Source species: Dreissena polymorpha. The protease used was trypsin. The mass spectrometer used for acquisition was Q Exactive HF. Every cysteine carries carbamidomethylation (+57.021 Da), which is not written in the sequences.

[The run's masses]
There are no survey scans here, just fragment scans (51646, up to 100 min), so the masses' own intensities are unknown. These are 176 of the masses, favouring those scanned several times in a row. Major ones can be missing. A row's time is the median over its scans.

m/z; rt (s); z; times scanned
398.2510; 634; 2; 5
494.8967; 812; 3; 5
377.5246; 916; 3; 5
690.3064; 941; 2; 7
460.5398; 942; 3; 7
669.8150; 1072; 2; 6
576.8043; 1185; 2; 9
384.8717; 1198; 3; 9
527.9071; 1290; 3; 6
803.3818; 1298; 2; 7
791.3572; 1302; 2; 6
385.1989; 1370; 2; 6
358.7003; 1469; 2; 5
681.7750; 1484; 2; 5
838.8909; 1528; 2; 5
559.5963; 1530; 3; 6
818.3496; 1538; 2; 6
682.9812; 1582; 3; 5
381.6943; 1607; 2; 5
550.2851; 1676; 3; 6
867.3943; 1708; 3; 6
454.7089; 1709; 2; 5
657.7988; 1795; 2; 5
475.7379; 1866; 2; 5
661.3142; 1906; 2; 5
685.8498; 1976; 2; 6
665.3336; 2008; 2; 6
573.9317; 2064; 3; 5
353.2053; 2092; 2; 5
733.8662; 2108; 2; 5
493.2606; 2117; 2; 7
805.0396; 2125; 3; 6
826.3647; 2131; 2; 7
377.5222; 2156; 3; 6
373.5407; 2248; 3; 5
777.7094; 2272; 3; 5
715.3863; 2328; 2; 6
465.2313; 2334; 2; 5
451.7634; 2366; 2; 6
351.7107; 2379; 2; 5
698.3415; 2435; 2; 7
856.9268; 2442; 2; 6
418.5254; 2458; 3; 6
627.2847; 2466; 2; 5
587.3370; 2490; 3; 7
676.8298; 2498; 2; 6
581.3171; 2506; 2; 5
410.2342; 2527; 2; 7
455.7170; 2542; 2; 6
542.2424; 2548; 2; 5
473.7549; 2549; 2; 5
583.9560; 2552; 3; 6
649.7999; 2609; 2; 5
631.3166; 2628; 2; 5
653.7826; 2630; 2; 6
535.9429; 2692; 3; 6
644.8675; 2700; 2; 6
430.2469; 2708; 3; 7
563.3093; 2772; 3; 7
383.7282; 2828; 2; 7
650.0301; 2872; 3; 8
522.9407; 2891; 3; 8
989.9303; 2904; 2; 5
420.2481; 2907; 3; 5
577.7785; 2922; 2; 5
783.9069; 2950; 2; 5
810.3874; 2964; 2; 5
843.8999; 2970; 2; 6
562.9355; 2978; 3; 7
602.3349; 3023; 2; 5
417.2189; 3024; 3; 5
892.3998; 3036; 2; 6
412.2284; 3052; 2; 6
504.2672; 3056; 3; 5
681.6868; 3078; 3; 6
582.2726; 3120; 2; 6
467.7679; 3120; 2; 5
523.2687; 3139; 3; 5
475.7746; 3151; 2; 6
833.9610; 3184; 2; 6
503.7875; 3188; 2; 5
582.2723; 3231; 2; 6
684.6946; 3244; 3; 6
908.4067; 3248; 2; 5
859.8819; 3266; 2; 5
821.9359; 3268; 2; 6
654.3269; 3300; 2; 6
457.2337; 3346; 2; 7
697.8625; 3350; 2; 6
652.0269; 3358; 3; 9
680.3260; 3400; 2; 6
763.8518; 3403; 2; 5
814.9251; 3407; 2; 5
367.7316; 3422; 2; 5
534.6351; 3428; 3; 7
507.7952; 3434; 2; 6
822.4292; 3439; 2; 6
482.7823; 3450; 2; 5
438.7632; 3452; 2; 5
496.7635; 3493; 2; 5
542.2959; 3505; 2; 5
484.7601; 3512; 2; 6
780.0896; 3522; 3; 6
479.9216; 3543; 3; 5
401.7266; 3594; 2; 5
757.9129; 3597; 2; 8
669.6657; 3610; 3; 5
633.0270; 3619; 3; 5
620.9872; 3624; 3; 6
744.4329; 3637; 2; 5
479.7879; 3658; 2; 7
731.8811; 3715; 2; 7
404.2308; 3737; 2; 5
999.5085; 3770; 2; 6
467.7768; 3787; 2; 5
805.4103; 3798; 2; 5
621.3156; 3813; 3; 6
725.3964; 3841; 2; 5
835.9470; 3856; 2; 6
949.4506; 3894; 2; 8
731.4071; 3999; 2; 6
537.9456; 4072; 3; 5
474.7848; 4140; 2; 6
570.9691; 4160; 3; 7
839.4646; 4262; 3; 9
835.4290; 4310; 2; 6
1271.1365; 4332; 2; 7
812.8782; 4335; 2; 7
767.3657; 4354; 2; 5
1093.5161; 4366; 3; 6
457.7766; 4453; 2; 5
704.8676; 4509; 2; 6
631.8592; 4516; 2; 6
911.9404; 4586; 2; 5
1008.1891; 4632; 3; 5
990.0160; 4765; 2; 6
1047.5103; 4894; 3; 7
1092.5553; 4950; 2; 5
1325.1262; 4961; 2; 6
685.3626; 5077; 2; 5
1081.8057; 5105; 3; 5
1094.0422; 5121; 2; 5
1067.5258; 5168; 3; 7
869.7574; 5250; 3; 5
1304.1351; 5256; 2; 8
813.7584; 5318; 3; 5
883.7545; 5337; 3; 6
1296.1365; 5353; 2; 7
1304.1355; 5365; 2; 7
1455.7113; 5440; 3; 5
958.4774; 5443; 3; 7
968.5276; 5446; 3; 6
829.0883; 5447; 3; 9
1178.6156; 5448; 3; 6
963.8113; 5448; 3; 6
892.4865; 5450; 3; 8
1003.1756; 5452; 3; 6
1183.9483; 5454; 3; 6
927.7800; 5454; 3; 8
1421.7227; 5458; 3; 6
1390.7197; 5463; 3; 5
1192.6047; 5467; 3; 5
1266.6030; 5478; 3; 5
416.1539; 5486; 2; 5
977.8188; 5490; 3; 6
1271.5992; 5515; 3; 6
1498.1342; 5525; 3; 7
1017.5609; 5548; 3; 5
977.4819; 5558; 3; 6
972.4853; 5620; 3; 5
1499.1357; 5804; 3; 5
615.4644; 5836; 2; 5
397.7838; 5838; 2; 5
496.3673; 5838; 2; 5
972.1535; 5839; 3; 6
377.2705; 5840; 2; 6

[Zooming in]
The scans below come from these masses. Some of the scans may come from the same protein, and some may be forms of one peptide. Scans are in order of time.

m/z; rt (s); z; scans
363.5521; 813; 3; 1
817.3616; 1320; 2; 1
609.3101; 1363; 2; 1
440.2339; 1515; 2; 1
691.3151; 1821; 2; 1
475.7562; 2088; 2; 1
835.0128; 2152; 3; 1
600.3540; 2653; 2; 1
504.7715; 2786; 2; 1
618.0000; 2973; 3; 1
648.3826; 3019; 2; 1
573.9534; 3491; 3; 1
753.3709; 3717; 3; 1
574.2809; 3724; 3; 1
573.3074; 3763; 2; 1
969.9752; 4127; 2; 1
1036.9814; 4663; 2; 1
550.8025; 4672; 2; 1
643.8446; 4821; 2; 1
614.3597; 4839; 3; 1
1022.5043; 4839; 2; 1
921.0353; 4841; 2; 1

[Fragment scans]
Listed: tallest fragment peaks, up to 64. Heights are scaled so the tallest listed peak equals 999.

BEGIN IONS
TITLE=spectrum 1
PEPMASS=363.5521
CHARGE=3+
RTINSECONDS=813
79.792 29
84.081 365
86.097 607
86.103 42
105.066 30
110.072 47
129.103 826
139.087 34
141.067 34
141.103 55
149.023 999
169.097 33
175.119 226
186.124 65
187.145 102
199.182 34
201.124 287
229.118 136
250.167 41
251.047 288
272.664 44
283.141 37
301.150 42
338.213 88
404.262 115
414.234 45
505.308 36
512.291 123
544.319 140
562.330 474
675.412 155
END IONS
Proposed sequence: GKDLIGTTKR, confident, 99%
Peak assignments: 84.081 imm(K-NH3) | 86.097 imm(L/I) | 169.097 b2-NH3 | 175.119 y1 | 186.124 b2 | 272.664 y5-H2O++ | 283.141 b3-H2O | 301.150 b3 | 338.213 y6++ | 404.262 y3 | 414.234 b4 | 505.308 y4 | 544.319 y5-H2O | 562.330 y5 | 675.412 y6

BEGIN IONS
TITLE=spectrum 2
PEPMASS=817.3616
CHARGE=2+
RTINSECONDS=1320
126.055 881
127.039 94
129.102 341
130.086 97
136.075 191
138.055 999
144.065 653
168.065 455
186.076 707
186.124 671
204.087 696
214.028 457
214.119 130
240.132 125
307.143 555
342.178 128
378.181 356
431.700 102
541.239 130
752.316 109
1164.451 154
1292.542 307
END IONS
Proposed sequence: NVQKEDESYYACK, confident, 99%
Peak assignments: 129.102 y1-H2O | 130.086 y1-NH3 | 136.075 imm(Y) | 186.124 a2 | 214.119 b2 | 307.143 y2 | 342.178 b3 | 378.181 y3 | 541.239 y4 | 1164.451 y9 | 1292.542 y10

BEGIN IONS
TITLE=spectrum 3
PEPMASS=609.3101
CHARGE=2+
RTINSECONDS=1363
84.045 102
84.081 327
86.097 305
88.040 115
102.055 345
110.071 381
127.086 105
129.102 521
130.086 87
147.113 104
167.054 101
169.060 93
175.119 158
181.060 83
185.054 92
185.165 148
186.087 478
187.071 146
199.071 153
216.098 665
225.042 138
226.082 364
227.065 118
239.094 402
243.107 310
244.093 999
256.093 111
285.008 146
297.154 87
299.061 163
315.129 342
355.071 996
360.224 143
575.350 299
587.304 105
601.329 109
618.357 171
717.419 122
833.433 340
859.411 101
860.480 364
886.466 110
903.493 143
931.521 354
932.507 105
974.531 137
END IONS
Proposed sequence: NEAGEVSK[+43.0058]NVK, probable, 90%
Peak assignments: 84.045 imm(E-H2O) | 84.081 imm(K-NH3) | 102.055 imm(E) | 129.102 y1-H2O | 130.086 y1-NH3 | 147.113 y1 | 216.098 a2 | 226.082 b2-H2O | 227.065 b2-NH3 | 244.093 b2 | 315.129 b3 | 360.224 y3 | 601.329 y5-NH3 | 618.357 y5 | 717.419 y6 | 886.466 y8-NH3 | 903.493 y8 | 974.531 y9

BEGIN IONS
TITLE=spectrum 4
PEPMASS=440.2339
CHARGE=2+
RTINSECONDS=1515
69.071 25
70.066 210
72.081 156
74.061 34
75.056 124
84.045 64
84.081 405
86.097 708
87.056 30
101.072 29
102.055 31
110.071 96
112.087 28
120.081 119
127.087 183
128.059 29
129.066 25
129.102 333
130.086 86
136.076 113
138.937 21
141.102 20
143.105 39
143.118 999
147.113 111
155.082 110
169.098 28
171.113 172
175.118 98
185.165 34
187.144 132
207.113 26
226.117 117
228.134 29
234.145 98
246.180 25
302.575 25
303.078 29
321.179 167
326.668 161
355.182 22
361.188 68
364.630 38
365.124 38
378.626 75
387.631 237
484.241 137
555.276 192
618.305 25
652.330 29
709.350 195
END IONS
Proposed sequence: GIGPAYSSK, confident, 99%
Peak assignments: 70.066 imm(P) | 84.081 imm(K-NH3) | 86.097 imm(L/I) | 127.087 int(GP-CO) | 129.102 y1-H2O | 130.086 y1-NH3 | 136.076 imm(Y) | 141.102 int(PA-CO) | 143.118 a2 | 147.113 y1 | 155.082 int(GP) | 169.098 int(PA) | 171.113 b2 | 226.117 int(GPA) | 228.134 b3 | 234.145 y2 | 321.179 y3 | 326.668 y6++ | 355.182 y7++ | 484.241 y4 | 555.276 y5 | 652.330 y6 | 709.350 y7

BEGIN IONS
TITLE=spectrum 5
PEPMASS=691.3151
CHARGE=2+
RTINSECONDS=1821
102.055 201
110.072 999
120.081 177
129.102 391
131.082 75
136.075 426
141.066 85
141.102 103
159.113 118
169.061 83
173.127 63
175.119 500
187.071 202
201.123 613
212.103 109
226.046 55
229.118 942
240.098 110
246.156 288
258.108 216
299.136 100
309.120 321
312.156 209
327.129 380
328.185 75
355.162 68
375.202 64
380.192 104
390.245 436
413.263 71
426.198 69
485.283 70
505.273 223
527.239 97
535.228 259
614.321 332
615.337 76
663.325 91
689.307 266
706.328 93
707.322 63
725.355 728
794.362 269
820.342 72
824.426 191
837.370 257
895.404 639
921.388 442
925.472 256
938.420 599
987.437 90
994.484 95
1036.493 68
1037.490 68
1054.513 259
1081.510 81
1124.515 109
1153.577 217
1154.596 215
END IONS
Proposed sequence: EGASVTMK[+43.0058]CEAR, probable, 90%
Peak assignments: 102.055 a1 | 169.061 b2-H2O | 175.119 y1 | 187.071 b2 | 240.098 b3-H2O | 246.156 y2 | 258.108 b3 | 327.129 b4-H2O | 375.202 y3 | 426.198 b5-H2O | 527.239 b6-H2O | 535.228 y4 | 689.307 y5-NH3 | 706.328 y5 | 820.342 y6-NH3 | 837.370 y6 | 921.388 y7-NH3 | 938.420 y7 | 1037.490 y8 | 1124.515 y9

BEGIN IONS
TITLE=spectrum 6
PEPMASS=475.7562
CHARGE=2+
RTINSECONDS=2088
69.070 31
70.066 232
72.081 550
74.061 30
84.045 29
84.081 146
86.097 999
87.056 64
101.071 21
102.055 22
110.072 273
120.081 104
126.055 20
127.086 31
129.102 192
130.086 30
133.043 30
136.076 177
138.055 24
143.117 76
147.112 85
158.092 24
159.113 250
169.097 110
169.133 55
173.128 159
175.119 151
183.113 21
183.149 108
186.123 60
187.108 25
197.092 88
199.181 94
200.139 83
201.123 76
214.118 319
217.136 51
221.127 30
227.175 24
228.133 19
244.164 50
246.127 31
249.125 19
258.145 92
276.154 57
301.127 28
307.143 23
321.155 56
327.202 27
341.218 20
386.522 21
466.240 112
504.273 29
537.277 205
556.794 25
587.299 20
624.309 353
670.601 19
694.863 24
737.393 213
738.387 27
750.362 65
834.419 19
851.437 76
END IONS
Proposed sequence: no peptide assigned

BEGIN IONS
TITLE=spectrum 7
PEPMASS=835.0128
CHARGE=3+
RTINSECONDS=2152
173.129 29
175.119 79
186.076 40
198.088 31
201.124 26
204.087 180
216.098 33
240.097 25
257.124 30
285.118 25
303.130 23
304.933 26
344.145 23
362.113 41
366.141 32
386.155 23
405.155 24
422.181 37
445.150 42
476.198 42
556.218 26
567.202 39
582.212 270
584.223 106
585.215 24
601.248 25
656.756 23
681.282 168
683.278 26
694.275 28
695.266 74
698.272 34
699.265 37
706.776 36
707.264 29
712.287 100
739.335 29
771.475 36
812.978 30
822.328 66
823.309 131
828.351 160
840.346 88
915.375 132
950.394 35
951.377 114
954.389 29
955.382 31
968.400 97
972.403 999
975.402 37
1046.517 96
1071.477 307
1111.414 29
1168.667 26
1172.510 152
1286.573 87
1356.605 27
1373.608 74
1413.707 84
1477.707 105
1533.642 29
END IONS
Proposed sequence: QTHGCEQQCSNTVGSFVCSCR at M+1, probable, 90%
Peak assignments: 173.129 int(TV-CO) | 175.119 y1 | 198.088 int(NT-H2O) | 201.124 int(TV) | 204.087 b4-NH3++ | 216.098 int(NT) | 257.124 int(QQ) | 285.118 int(SNT-H2O) | 303.130 int(SNT) | 362.113 int(CSN) | 405.155 y3-NH3 | 422.181 y3 | 476.198 b8-H2O++ | 567.202 b5-NH3 | 582.212 y4 | 584.223 b5 | 656.756 b11-H2O++ | 681.282 y5 | 695.266 b6-H2O | 707.264 b12-H2O++ | 822.328 y14-H2O++ | 823.309 b7-H2O | 828.351 y6 | 915.375 y7 | 951.377 b8-H2O | 954.389 y8-H2O | 955.382 y8-NH3 | 972.403 y8 | 1071.477 y9 | 1111.414 b9-H2O | 1172.510 y10 | 1286.573 y11 | 1373.608 y12 | 1533.642 y13

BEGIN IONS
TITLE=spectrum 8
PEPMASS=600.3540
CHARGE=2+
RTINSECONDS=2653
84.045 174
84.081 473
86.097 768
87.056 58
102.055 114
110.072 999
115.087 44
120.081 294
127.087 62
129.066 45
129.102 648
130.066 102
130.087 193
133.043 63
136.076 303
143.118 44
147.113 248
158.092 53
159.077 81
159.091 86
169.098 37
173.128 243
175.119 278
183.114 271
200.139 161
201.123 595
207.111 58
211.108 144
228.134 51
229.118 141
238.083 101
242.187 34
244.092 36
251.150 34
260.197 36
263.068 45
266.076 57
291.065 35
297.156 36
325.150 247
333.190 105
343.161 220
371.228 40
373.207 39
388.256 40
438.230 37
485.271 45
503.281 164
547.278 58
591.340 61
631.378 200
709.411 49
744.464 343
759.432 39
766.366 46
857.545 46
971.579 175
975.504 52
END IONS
Proposed sequence: EVNILKDQLK, confident, 99%
Peak assignments: 84.045 imm(E-H2O) | 84.081 imm(K-NH3) | 86.097 imm(L/I) | 87.056 imm(N) | 102.055 a1 | 129.102 y1-H2O | 130.087 y1-NH3 | 147.113 y1 | 200.139 int(NI-CO) | 201.123 a2 | 211.108 b2-H2O | 228.134 int(NI) | 229.118 b2 | 242.187 y2-H2O | 244.092 int(DQ) | 260.197 y2 | 325.150 b3-H2O | 343.161 b3 | 371.228 y3-NH3 | 388.256 y3 | 438.230 b4-H2O | 485.271 y4-H2O | 503.281 y4 | 631.378 y5 | 744.464 y6 | 857.545 y7 | 971.579 y8

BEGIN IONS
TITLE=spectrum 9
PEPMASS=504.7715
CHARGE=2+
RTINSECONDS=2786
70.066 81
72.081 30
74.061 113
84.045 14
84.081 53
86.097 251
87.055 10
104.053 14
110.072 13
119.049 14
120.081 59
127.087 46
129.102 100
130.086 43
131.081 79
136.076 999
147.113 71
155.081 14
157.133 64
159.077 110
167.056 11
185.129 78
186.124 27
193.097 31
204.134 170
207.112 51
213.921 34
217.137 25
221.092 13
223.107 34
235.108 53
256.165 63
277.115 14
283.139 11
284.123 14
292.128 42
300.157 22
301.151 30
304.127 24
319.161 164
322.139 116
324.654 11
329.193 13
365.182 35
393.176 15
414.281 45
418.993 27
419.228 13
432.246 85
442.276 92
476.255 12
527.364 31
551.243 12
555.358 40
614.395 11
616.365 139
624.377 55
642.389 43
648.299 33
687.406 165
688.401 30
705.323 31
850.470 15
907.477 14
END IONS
Proposed sequence: TGYALAIDGK, confident, 99%
Peak assignments: 74.061 a1 | 84.081 imm(K-NH3) | 86.097 imm(L/I) | 129.102 y1-H2O | 130.086 y1-NH3 | 131.081 a2 | 136.076 imm(Y) | 147.113 y1 | 157.133 int(AL-CO) | 159.077 b2 | 185.129 int(AL) | 186.124 y2-H2O | 193.097 int(GY-CO) | 204.134 y2 | 207.112 int(YA-CO) | 221.092 int(GY) | 235.108 int(YA) | 256.165 int(ALA) | 292.128 int(GYA) | 300.157 int(AID) | 301.151 y3-H2O | 304.127 b3-H2O | 319.161 y3 | 322.139 b3 | 393.176 b4 | 419.228 int(YALA) | 432.246 y4 | 616.365 y6 | 687.406 y7 | 850.470 y8
Likely also present: RATLLSYGPADSMK (3+, m/z 503.93): 329.193 b3 | 365.182 y3 | 442.276 b4 | 555.358 b5 | 642.389 b6 | 648.299 y6 | 705.323 y7

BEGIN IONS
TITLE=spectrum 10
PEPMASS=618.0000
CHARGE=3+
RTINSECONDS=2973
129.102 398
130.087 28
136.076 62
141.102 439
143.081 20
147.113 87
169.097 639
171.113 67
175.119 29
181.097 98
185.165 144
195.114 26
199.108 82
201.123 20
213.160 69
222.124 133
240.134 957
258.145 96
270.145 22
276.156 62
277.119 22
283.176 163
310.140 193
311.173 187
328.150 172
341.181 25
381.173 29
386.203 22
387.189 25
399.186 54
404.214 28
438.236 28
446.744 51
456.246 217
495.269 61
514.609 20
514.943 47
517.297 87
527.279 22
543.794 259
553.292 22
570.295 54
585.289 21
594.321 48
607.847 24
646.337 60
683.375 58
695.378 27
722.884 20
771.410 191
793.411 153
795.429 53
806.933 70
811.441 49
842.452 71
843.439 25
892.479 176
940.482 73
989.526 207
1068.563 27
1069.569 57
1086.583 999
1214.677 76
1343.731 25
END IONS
Proposed sequence: no peptide assigned

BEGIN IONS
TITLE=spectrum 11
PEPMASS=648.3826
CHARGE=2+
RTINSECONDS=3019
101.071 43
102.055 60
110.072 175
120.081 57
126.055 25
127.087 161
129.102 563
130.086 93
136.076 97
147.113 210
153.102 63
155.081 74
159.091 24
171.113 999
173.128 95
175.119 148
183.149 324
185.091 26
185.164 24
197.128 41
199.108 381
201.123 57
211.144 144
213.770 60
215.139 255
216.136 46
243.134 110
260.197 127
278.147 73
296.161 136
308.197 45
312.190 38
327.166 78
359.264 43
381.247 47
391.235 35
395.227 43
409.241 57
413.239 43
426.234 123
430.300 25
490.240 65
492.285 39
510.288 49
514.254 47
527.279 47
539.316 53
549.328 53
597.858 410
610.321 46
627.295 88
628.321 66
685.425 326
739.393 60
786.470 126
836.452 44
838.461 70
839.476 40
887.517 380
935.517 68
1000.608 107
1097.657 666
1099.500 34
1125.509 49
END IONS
Proposed sequence: TPPITTPSAAVIK, confident, 99%
Peak assignments: 129.102 y1-H2O | 130.086 y1-NH3 | 147.113 y1 | 171.113 a2 | 183.149 int(PI-CO) | 185.091 int(PS) | 197.128 int(IT-H2O) | 199.108 b2 | 211.144 int(PI) | 215.139 int(IT) | 260.197 y2 | 278.147 b3-H2O | 296.161 b3 | 308.197 int(PPI) | 312.190 int(PIT) | 327.166 int(PSAA) | 359.264 y3 | 381.247 a4 | 391.235 b4-H2O | 409.241 b4 | 413.239 int(PITT) | 426.234 int(PSAAV) | 430.300 y4 | 492.285 b5-H2O | 510.288 b5 | 539.316 int(PSAAVI) | 549.328 y11++ | 597.858 y12++ | 685.425 y7 | 786.470 y8 | 887.517 y9 | 1000.608 y10 | 1097.657 y11

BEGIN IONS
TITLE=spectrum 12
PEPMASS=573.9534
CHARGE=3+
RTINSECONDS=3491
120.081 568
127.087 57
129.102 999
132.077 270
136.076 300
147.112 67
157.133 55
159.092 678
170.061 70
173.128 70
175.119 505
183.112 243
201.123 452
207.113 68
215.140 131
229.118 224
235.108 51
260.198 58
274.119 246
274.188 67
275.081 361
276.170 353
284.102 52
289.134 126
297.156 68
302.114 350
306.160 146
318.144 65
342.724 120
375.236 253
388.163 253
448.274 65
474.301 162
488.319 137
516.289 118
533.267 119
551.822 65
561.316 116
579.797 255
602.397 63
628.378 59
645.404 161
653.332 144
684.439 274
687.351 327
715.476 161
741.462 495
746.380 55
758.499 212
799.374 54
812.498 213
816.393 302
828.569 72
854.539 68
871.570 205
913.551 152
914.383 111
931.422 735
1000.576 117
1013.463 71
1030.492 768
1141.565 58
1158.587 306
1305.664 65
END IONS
Proposed sequence: IDWFKVDENGNQVR, confident, 99%
Peak assignments: 120.081 imm(F) | 159.092 imm(W) | 175.119 y1 | 201.123 a2 | 229.118 b2 | 274.119 int(DW-CO) | 274.188 y2 | 276.170 int(FK) | 302.114 int(DW) | 375.236 int(FKV) | 516.289 y4 | 561.316 int(WFKV) | 579.797 y10++ | 653.332 y11++ | 687.351 y6 | 799.374 y7-NH3 | 816.393 y7 | 931.422 y8 | 1013.463 y9-NH3 | 1030.492 y9 | 1141.565 y10-NH3 | 1158.587 y10 | 1305.664 y11

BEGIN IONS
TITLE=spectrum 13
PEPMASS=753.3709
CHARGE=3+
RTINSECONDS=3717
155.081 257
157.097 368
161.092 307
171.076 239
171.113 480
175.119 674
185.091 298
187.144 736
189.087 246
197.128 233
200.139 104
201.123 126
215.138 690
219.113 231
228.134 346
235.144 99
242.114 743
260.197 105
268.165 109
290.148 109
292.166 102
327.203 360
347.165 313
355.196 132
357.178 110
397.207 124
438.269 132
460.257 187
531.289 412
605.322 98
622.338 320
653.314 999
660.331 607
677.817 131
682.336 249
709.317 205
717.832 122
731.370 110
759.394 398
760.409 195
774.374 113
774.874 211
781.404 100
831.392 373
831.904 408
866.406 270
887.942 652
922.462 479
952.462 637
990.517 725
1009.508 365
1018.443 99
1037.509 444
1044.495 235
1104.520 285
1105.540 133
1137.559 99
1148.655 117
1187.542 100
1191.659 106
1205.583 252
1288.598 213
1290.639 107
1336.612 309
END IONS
Proposed sequence: SPGLELNLEPVQDEDAGRYR, confident, 99%
Peak assignments: 157.097 a2 | 175.119 y1 | 185.091 b2 | 242.114 b3 | 268.165 int(PGL) | 327.203 a4 | 355.196 b4 | 357.178 int(ELN) | 397.207 int(PGLE) | 605.322 y5-NH3 | 622.338 y5 | 653.314 y11++ | 709.317 y12-NH3++ | 717.832 y12++ | 774.374 y13++ | 831.392 y14++ | 866.406 y7 | 887.942 y15++ | 952.462 y16++ | 1037.509 y18++ | 1288.598 y11-NH3

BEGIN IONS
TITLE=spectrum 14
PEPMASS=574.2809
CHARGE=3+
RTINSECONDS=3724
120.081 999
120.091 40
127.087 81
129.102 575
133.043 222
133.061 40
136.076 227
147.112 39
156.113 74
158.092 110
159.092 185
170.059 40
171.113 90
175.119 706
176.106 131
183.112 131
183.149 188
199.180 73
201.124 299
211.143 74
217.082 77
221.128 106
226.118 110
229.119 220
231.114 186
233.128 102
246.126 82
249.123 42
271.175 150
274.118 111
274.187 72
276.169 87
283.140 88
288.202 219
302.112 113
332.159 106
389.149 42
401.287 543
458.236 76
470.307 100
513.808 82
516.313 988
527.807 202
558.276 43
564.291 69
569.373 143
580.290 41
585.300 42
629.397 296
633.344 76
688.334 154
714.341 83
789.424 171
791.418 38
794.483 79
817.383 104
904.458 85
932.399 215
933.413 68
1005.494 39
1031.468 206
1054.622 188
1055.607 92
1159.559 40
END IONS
Compared with scan 12, the neutral mass is about 0.98 Da heavier. Shared peaks include scan 12's b2, y1 and y2. Shifted by that mass: scan 12's y6 to 688.334, y7 to 817.383, y8 to 932.399, y9 to 1031.468, y10 to 1159.559.
Proposed sequence: IDWFKVDEN[+0.9840]GNQVR, likely, 75% or IDWFKVDENGN[+0.9840]QVR, unlikely, 10% or IDWFKVDENGNQ[+0.9840]VR, unlikely, 5%
Too few site-determining ions to place the modification firmly.
Peak assignments (top candidate): 120.081 imm(F) | 158.092 y1-NH3 | 159.092 imm(W) | 175.119 y1 | 201.124 a2 | 229.119 b2 | 274.187 y2 | 580.290 y10++ | 688.334 y6 | 789.424 b6 | 817.383 y7 | 904.458 b7 | 932.399 y8 | 1031.468 y9 | 1159.559 y10

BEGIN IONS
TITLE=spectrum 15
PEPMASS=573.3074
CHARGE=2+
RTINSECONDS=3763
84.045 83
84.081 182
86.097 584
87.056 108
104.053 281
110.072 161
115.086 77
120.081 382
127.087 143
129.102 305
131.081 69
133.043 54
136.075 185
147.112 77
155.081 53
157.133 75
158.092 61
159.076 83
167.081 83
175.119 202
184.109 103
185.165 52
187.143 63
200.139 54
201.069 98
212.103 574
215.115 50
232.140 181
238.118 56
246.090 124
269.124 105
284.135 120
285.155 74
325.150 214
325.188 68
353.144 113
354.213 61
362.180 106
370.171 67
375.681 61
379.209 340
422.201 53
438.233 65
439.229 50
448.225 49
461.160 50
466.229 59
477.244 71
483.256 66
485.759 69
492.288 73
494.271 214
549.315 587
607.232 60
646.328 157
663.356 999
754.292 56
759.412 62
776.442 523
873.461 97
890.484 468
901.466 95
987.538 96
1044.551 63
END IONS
Proposed sequence: TGPNLNGIFGR, confident, 99%
Peak assignments: 86.097 imm(L/I) | 87.056 imm(N) | 120.081 imm(F) | 127.087 int(GP-CO) | 131.081 a2 | 155.081 int(GP) | 158.092 y1-NH3 | 159.076 b2 | 175.119 y1 | 184.109 int(PN-CO) | 212.103 int(PN) | 215.115 y2-NH3 | 232.140 y2 | 238.118 b3-H2O | 269.124 int(GPN) | 285.155 int(LNG) | 325.188 int(PNL) | 353.144 b4-NH3 | 362.180 y3-NH3 | 370.171 b4 | 379.209 y3 | 439.229 int(PNLN) | 466.229 b5-NH3 | 483.256 b5 | 485.759 y9-NH3++ | 492.288 y4 | 494.271 y9++ | 549.315 y5 | 646.328 y6-NH3 | 663.356 y6 | 759.412 y7-NH3 | 776.442 y7 | 873.461 y8-NH3 | 890.484 y8 | 987.538 y9 | 1044.551 y10

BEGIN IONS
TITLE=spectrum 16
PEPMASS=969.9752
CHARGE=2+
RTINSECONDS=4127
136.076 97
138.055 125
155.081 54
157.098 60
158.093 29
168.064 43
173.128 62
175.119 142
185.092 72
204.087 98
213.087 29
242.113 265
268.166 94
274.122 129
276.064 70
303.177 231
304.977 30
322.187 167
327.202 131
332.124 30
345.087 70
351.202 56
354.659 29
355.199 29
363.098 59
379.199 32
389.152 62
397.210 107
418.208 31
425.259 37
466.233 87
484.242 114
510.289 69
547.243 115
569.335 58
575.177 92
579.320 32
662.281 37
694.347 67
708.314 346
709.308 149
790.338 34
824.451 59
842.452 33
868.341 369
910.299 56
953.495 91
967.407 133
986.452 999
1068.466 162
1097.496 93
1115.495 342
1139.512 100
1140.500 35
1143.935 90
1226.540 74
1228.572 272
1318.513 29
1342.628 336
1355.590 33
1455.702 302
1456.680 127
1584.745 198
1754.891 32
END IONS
Relative to scan 13, the neutral mass is about 319.16 Da lighter. Recurring here: that scan's b2, b3, b4 and y1. Moved by the same mass: scan 13's y5 to 303.177 (y3 here), y7 to 547.243 (y5 here).
Proposed sequence: SPGLELNLEPVQDEDAGR, confident, 99%
Peak assignments: 155.081 int(PG) | 157.098 a2 | 158.093 y1-NH3 | 175.119 y1 | 185.092 b2 | 242.113 b3 | 268.166 int(PGL) | 303.177 y3 | 327.202 a4 | 355.199 b4 | 397.210 int(PGLE) | 418.208 y4 | 466.233 b5-H2O | 484.242 b5 | 510.289 int(PGLEL) | 547.243 y5 | 579.320 b6-H2O | 662.281 y6 | 694.347 b7-NH3 | 790.338 y7 | 824.451 b8 | 953.495 b9 | 986.452 y9 | 1097.496 y10-H2O | 1115.495 y10 | 1228.572 y11 | 1342.628 y12 | 1455.702 y13 | 1584.745 y14

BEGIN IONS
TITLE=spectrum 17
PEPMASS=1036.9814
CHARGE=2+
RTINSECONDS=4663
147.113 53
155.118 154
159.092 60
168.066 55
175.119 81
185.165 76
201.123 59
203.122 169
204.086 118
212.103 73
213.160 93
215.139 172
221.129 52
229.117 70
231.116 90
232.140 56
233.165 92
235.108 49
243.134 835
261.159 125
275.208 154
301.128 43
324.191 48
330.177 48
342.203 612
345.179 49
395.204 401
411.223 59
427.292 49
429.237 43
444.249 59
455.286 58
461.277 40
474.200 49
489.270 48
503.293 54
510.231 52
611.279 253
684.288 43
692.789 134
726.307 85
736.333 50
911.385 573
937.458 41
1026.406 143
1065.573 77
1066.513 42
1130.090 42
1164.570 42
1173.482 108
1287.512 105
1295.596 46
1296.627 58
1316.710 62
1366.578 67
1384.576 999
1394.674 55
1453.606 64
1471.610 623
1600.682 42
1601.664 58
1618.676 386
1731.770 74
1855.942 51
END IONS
Proposed sequence: LEVLFSPNFDGQDTDYGR, confident, 99%
Peak assignments: 175.119 y1 | 185.165 int(VL-CO) | 201.123 int(EV-CO) | 212.103 int(PN) | 213.160 int(VL) | 215.139 a2 | 229.117 int(EV) | 232.140 y2 | 233.165 int(LF-CO) | 235.108 int(FS) | 243.134 b2 | 261.159 int(LF) | 324.191 b3-H2O | 342.203 b3 | 395.204 y3 | 427.292 a4 | 455.286 b4 | 474.200 int(PNFD) | 489.270 int(EVLF) | 510.231 y4 | 611.279 y5 | 692.789 y12++ | 726.307 y6 | 911.385 y8 | 1026.406 y9 | 1173.482 y10 | 1287.512 y11 | 1366.578 y12-H2O | 1384.576 y12 | 1453.606 y13-H2O | 1471.610 y13 | 1601.664 y14-NH3 | 1618.676 y14 | 1731.770 y15

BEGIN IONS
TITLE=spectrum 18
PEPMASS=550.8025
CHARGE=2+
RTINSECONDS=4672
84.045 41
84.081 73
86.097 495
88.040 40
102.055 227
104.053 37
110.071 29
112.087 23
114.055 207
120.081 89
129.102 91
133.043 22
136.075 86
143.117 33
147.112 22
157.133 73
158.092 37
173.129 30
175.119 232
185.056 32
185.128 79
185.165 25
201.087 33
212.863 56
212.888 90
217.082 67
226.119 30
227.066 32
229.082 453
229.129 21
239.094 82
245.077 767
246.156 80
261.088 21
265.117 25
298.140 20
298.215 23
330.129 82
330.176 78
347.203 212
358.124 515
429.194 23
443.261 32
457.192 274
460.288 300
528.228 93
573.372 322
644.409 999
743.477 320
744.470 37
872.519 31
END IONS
Proposed sequence: [+42.0106]-ADEVAILTAR, confident, 99%
Peak assignments: 84.045 imm(E-H2O) | 86.097 imm(L/I) | 88.040 imm(D) | 102.055 imm(E) | 112.087 imm(R-NH3) | 114.055 b1 | 157.133 int(AI-CO) | 158.092 y1-NH3 | 175.119 y1 | 185.128 int(AI) | 201.087 a2 | 217.082 int(DE-CO) | 227.066 int(DE-H2O) | 229.082 b2 | 229.129 y2-NH3 | 245.077 int(DE) | 246.156 y2 | 298.215 int(AIL) | 330.129 a3 | 330.176 y3-NH3 | 347.203 y3 | 358.124 b3 | 443.261 y4-NH3 | 457.192 b4 | 460.288 y4 | 528.228 b5 | 573.372 y5 | 644.409 y6 | 743.477 y7 | 872.519 y8

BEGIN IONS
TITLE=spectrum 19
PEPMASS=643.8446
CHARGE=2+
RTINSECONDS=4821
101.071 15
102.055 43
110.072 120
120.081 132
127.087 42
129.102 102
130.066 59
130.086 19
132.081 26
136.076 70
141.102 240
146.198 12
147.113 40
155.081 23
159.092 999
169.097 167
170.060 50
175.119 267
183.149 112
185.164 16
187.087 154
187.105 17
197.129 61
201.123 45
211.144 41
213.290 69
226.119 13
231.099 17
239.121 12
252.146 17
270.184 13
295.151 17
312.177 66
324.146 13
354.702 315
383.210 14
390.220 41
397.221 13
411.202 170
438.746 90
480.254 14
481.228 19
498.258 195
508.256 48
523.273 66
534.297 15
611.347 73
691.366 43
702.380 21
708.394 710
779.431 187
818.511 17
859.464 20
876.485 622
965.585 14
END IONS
Proposed sequence: [-17.0265]-QIWPAPIWHR, confident, 99%
Peak assignments: 101.071 imm(Q) | 110.072 imm(H) | 141.102 int(PA-CO) | 159.092 imm(W) | 169.097 int(PA) | 175.119 y1 | 183.149 int(PI-CO) | 197.129 a2 | 211.144 int(PI) | 295.151 y2-NH3 | 312.177 y2 | 324.146 int(WH) | 354.702 y5++ | 383.210 a3 | 390.220 y6++ | 397.221 int(IWP) | 411.202 b3 | 438.746 y7++ | 481.228 y3-NH3 | 498.258 y3 | 508.256 b4 | 523.273 y8-NH3++ | 611.347 y4 | 691.366 y5-NH3 | 708.394 y5 | 779.431 y6 | 859.464 y7-NH3 | 876.485 y7

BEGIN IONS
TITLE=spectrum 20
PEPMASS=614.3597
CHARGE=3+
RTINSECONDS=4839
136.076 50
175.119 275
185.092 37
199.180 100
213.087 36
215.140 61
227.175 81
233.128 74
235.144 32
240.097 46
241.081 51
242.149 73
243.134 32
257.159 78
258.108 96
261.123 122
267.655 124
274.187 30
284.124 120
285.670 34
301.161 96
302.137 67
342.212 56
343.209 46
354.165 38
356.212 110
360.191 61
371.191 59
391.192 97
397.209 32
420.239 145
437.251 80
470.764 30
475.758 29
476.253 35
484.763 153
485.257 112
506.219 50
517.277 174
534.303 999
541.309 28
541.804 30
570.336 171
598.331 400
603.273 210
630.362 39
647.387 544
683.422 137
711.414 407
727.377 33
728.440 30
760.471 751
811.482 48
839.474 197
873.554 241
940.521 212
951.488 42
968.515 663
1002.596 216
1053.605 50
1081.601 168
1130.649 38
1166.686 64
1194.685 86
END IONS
Proposed sequence: GSRPSILQEILLPYVR, confident, 99%
Peak assignments: 136.076 imm(Y) | 175.119 y1 | 185.092 int(PS) | 199.180 int(IL-CO) | 215.140 int(EI-CO) | 227.175 int(IL) | 233.128 int(PY-CO) | 240.097 int(QE-H2O) | 242.149 int(LQ) | 243.134 int(EI) | 257.159 y2-NH3 | 258.108 int(QE) | 261.123 int(PY) | 267.655 y4++ | 274.187 y2 | 301.161 b3 | 356.212 b7++ | 360.191 int(PYV) | 371.191 int(LQE) | 420.239 b8++ | 437.251 y3 | 475.758 b9-H2O++ | 476.253 b9-NH3++ | 484.763 b9++ | 517.277 y4-NH3 | 534.303 y4 | 541.309 b10++ | 570.336 a6 | 598.331 b6 | 630.362 y5-NH3 | 647.387 y5 | 683.422 a7 | 711.414 b7 | 760.471 y6 | 811.482 a8 | 839.474 b8 | 873.554 y7 | 940.521 a9 | 951.488 b9-NH3 | 968.515 b9 | 1002.596 y8 | 1053.605 a10 | 1081.601 b10 | 1130.649 y9 | 1166.686 a11 | 1194.685 b11

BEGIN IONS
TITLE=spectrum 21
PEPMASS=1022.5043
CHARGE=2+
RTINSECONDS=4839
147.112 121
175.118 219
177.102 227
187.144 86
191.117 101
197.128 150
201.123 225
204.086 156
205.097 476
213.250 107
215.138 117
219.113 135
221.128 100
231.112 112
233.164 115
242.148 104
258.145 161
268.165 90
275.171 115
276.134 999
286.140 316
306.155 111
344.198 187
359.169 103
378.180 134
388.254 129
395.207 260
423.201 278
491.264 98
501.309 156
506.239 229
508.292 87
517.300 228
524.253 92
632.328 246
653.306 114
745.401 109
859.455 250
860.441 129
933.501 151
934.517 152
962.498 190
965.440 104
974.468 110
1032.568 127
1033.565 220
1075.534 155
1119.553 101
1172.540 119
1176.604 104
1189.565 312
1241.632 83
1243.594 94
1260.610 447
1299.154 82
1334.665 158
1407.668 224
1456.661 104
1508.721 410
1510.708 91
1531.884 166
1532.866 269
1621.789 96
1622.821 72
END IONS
Proposed sequence: GFAFITFANTDNIDEIQK, confident, 99%
Peak assignments: 147.112 y1 | 177.102 a2 | 187.144 int(IT-CO) | 191.117 int(FA-CO) | 197.128 int(IT-H2O) | 205.097 b2 | 215.138 int(IT) | 219.113 int(FA) | 242.148 int(IQ) | 258.145 y2-NH3 | 275.171 y2 | 276.134 b3 | 388.254 y3 | 395.207 a4 | 423.201 b4 | 517.300 y4 | 632.328 y5 | 745.401 y6 | 859.455 y7 | 974.468 y8 | 1075.534 y9 | 1172.540 y10-NH3 | 1189.565 y10 | 1243.594 y11-NH3 | 1260.610 y11 | 1407.668 y12 | 1508.721 y13 | 1510.708 b14-NH3 | 1621.789 y14

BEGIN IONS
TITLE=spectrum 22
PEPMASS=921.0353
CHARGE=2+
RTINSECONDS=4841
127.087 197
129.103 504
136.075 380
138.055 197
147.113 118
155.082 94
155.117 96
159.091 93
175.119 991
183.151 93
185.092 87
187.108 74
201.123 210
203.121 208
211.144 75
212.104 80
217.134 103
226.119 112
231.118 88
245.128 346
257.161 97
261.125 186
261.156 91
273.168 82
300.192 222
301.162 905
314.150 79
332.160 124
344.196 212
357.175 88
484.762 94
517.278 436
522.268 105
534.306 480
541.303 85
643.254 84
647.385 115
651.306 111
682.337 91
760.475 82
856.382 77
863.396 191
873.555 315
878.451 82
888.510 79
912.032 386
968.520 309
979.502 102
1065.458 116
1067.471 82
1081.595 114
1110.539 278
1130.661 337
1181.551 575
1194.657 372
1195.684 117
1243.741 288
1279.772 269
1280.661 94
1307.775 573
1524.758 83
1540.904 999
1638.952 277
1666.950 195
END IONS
Same neutral mass as scan 20, in a different charge state and at about the same time. Shared peaks include scan 20's b10, b10++, y1, y4, y5, y6, y7 and y9.
Proposed sequence: GSRPSILQEILLPYVR, confident, 99%
Peak assignments: 136.075 imm(Y) | 175.119 y1 | 183.151 int(LP-CO) | 185.092 int(PS) | 201.123 int(SI) | 211.144 int(LP) | 257.161 y2-NH3 | 261.125 int(PY) | 273.168 a3 | 301.162 b3 | 484.762 b9++ | 517.278 y4-NH3 | 534.306 y4 | 541.303 b10++ | 647.385 y5 | 760.475 y6 | 873.555 y7 | 912.032 p-H2O++ | 968.520 b9 | 1081.595 b10 | 1130.661 y9 | 1243.741 y10 | 1279.772 a12 | 1307.775 b12 | 1540.904 y13 | 1638.952 a15 | 1666.950 b15

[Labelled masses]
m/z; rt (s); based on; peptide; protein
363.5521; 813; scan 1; GKDLIGTTKR; Adenylosuccinate synthetase (A0A9D4R8Z8)
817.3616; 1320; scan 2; NVQKEDESYYACK; Uncharacterized protein (A0A9D4M2L8)
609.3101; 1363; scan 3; NEAGEVSK[+43.0058]NVK; Uncharacterized protein (A0A9D4M2L8)
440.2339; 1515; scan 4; GIGPAYSSK; Adenylosuccinate synthetase (A0A9D4R8Z8)
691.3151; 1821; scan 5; EGASVTMK[+43.0058]CEAR; Uncharacterized protein (A0A9D4M2L8)
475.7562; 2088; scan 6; unassigned; -
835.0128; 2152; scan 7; QTHGCEQQCSNTVGSFVCSCR at M+1; Uncharacterized protein (A0A9D4IRH2)
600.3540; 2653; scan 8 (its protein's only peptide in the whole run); EVNILKDQLK; C1q domain-containing protein (A0A9D4FVU6) (rests on one peptide)
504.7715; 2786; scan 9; TGYALAIDGK; Uncharacterized protein (A0A9D4IRH2)
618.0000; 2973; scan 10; unassigned; -
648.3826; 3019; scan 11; TPPITTPSAAVIK; Uncharacterized protein (A0A9D4M2L8)
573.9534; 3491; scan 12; IDWFKVDENGNQVR; Uncharacterized protein (A0A9D4M2L8)
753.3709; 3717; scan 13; SPGLELNLEPVQDEDAGRYR; Uncharacterized protein (A0A9D4M2L8)
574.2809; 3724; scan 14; IDWFKVDEN[+0.9840]GNQVR (site uncertain); Uncharacterized protein (A0A9D4M2L8)
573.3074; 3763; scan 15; TGPNLNGIFGR; Cytochrome c domain-containing protein (A0A9D4FHL8)
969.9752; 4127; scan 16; SPGLELNLEPVQDEDAGR; Uncharacterized protein (A0A9D4M2L8)
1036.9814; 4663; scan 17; LEVLFSPNFDGQDTDYGR; Uncharacterized protein (A0A9D4M2L8)
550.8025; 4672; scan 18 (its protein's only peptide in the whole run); [+42.0106]-ADEVAILTAR; arginine--tRNA ligase (A0A9D4K7R2) (rests on one peptide)
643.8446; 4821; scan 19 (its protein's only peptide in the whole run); [-17.0265]-QIWPAPIWHR; Uncharacterized protein (A0A9D4KHH4) (rests on one peptide)
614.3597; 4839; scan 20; GSRPSILQEILLPYVR; Uncharacterized protein (A0A9D4IRH2)
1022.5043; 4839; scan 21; GFAFITFANTDNIDEIQK; RRM domain-containing protein (A0A9D4H026)
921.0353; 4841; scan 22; GSRPSILQEILLPYVR; Uncharacterized protein (A0A9D4IRH2)

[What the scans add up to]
- Scans 1 and 4: 2 peptides of Adenylosuccinate synthetase (DPMN_101298, A0A9D4R8Z8). These scans cover residues 159-177 of its 446 residues.
- Scans 2, 3, 5, 11, 12, 13, 14, 16 and 17: 8 peptides of Uncharacterized protein (DPMN_031592, A0A9D4M2L8). These scans cover residues 61-80, 225-238, 264-276, 320-331, 396-424 and 626-638 of its 913 residues.
- Scans 7, 9, 20 and 22: 3 peptides of Uncharacterized protein (DPMN_160274, A0A9D4IRH2). These scans cover residues 21-36, 906-915 and 926-946 of its 1000 residues.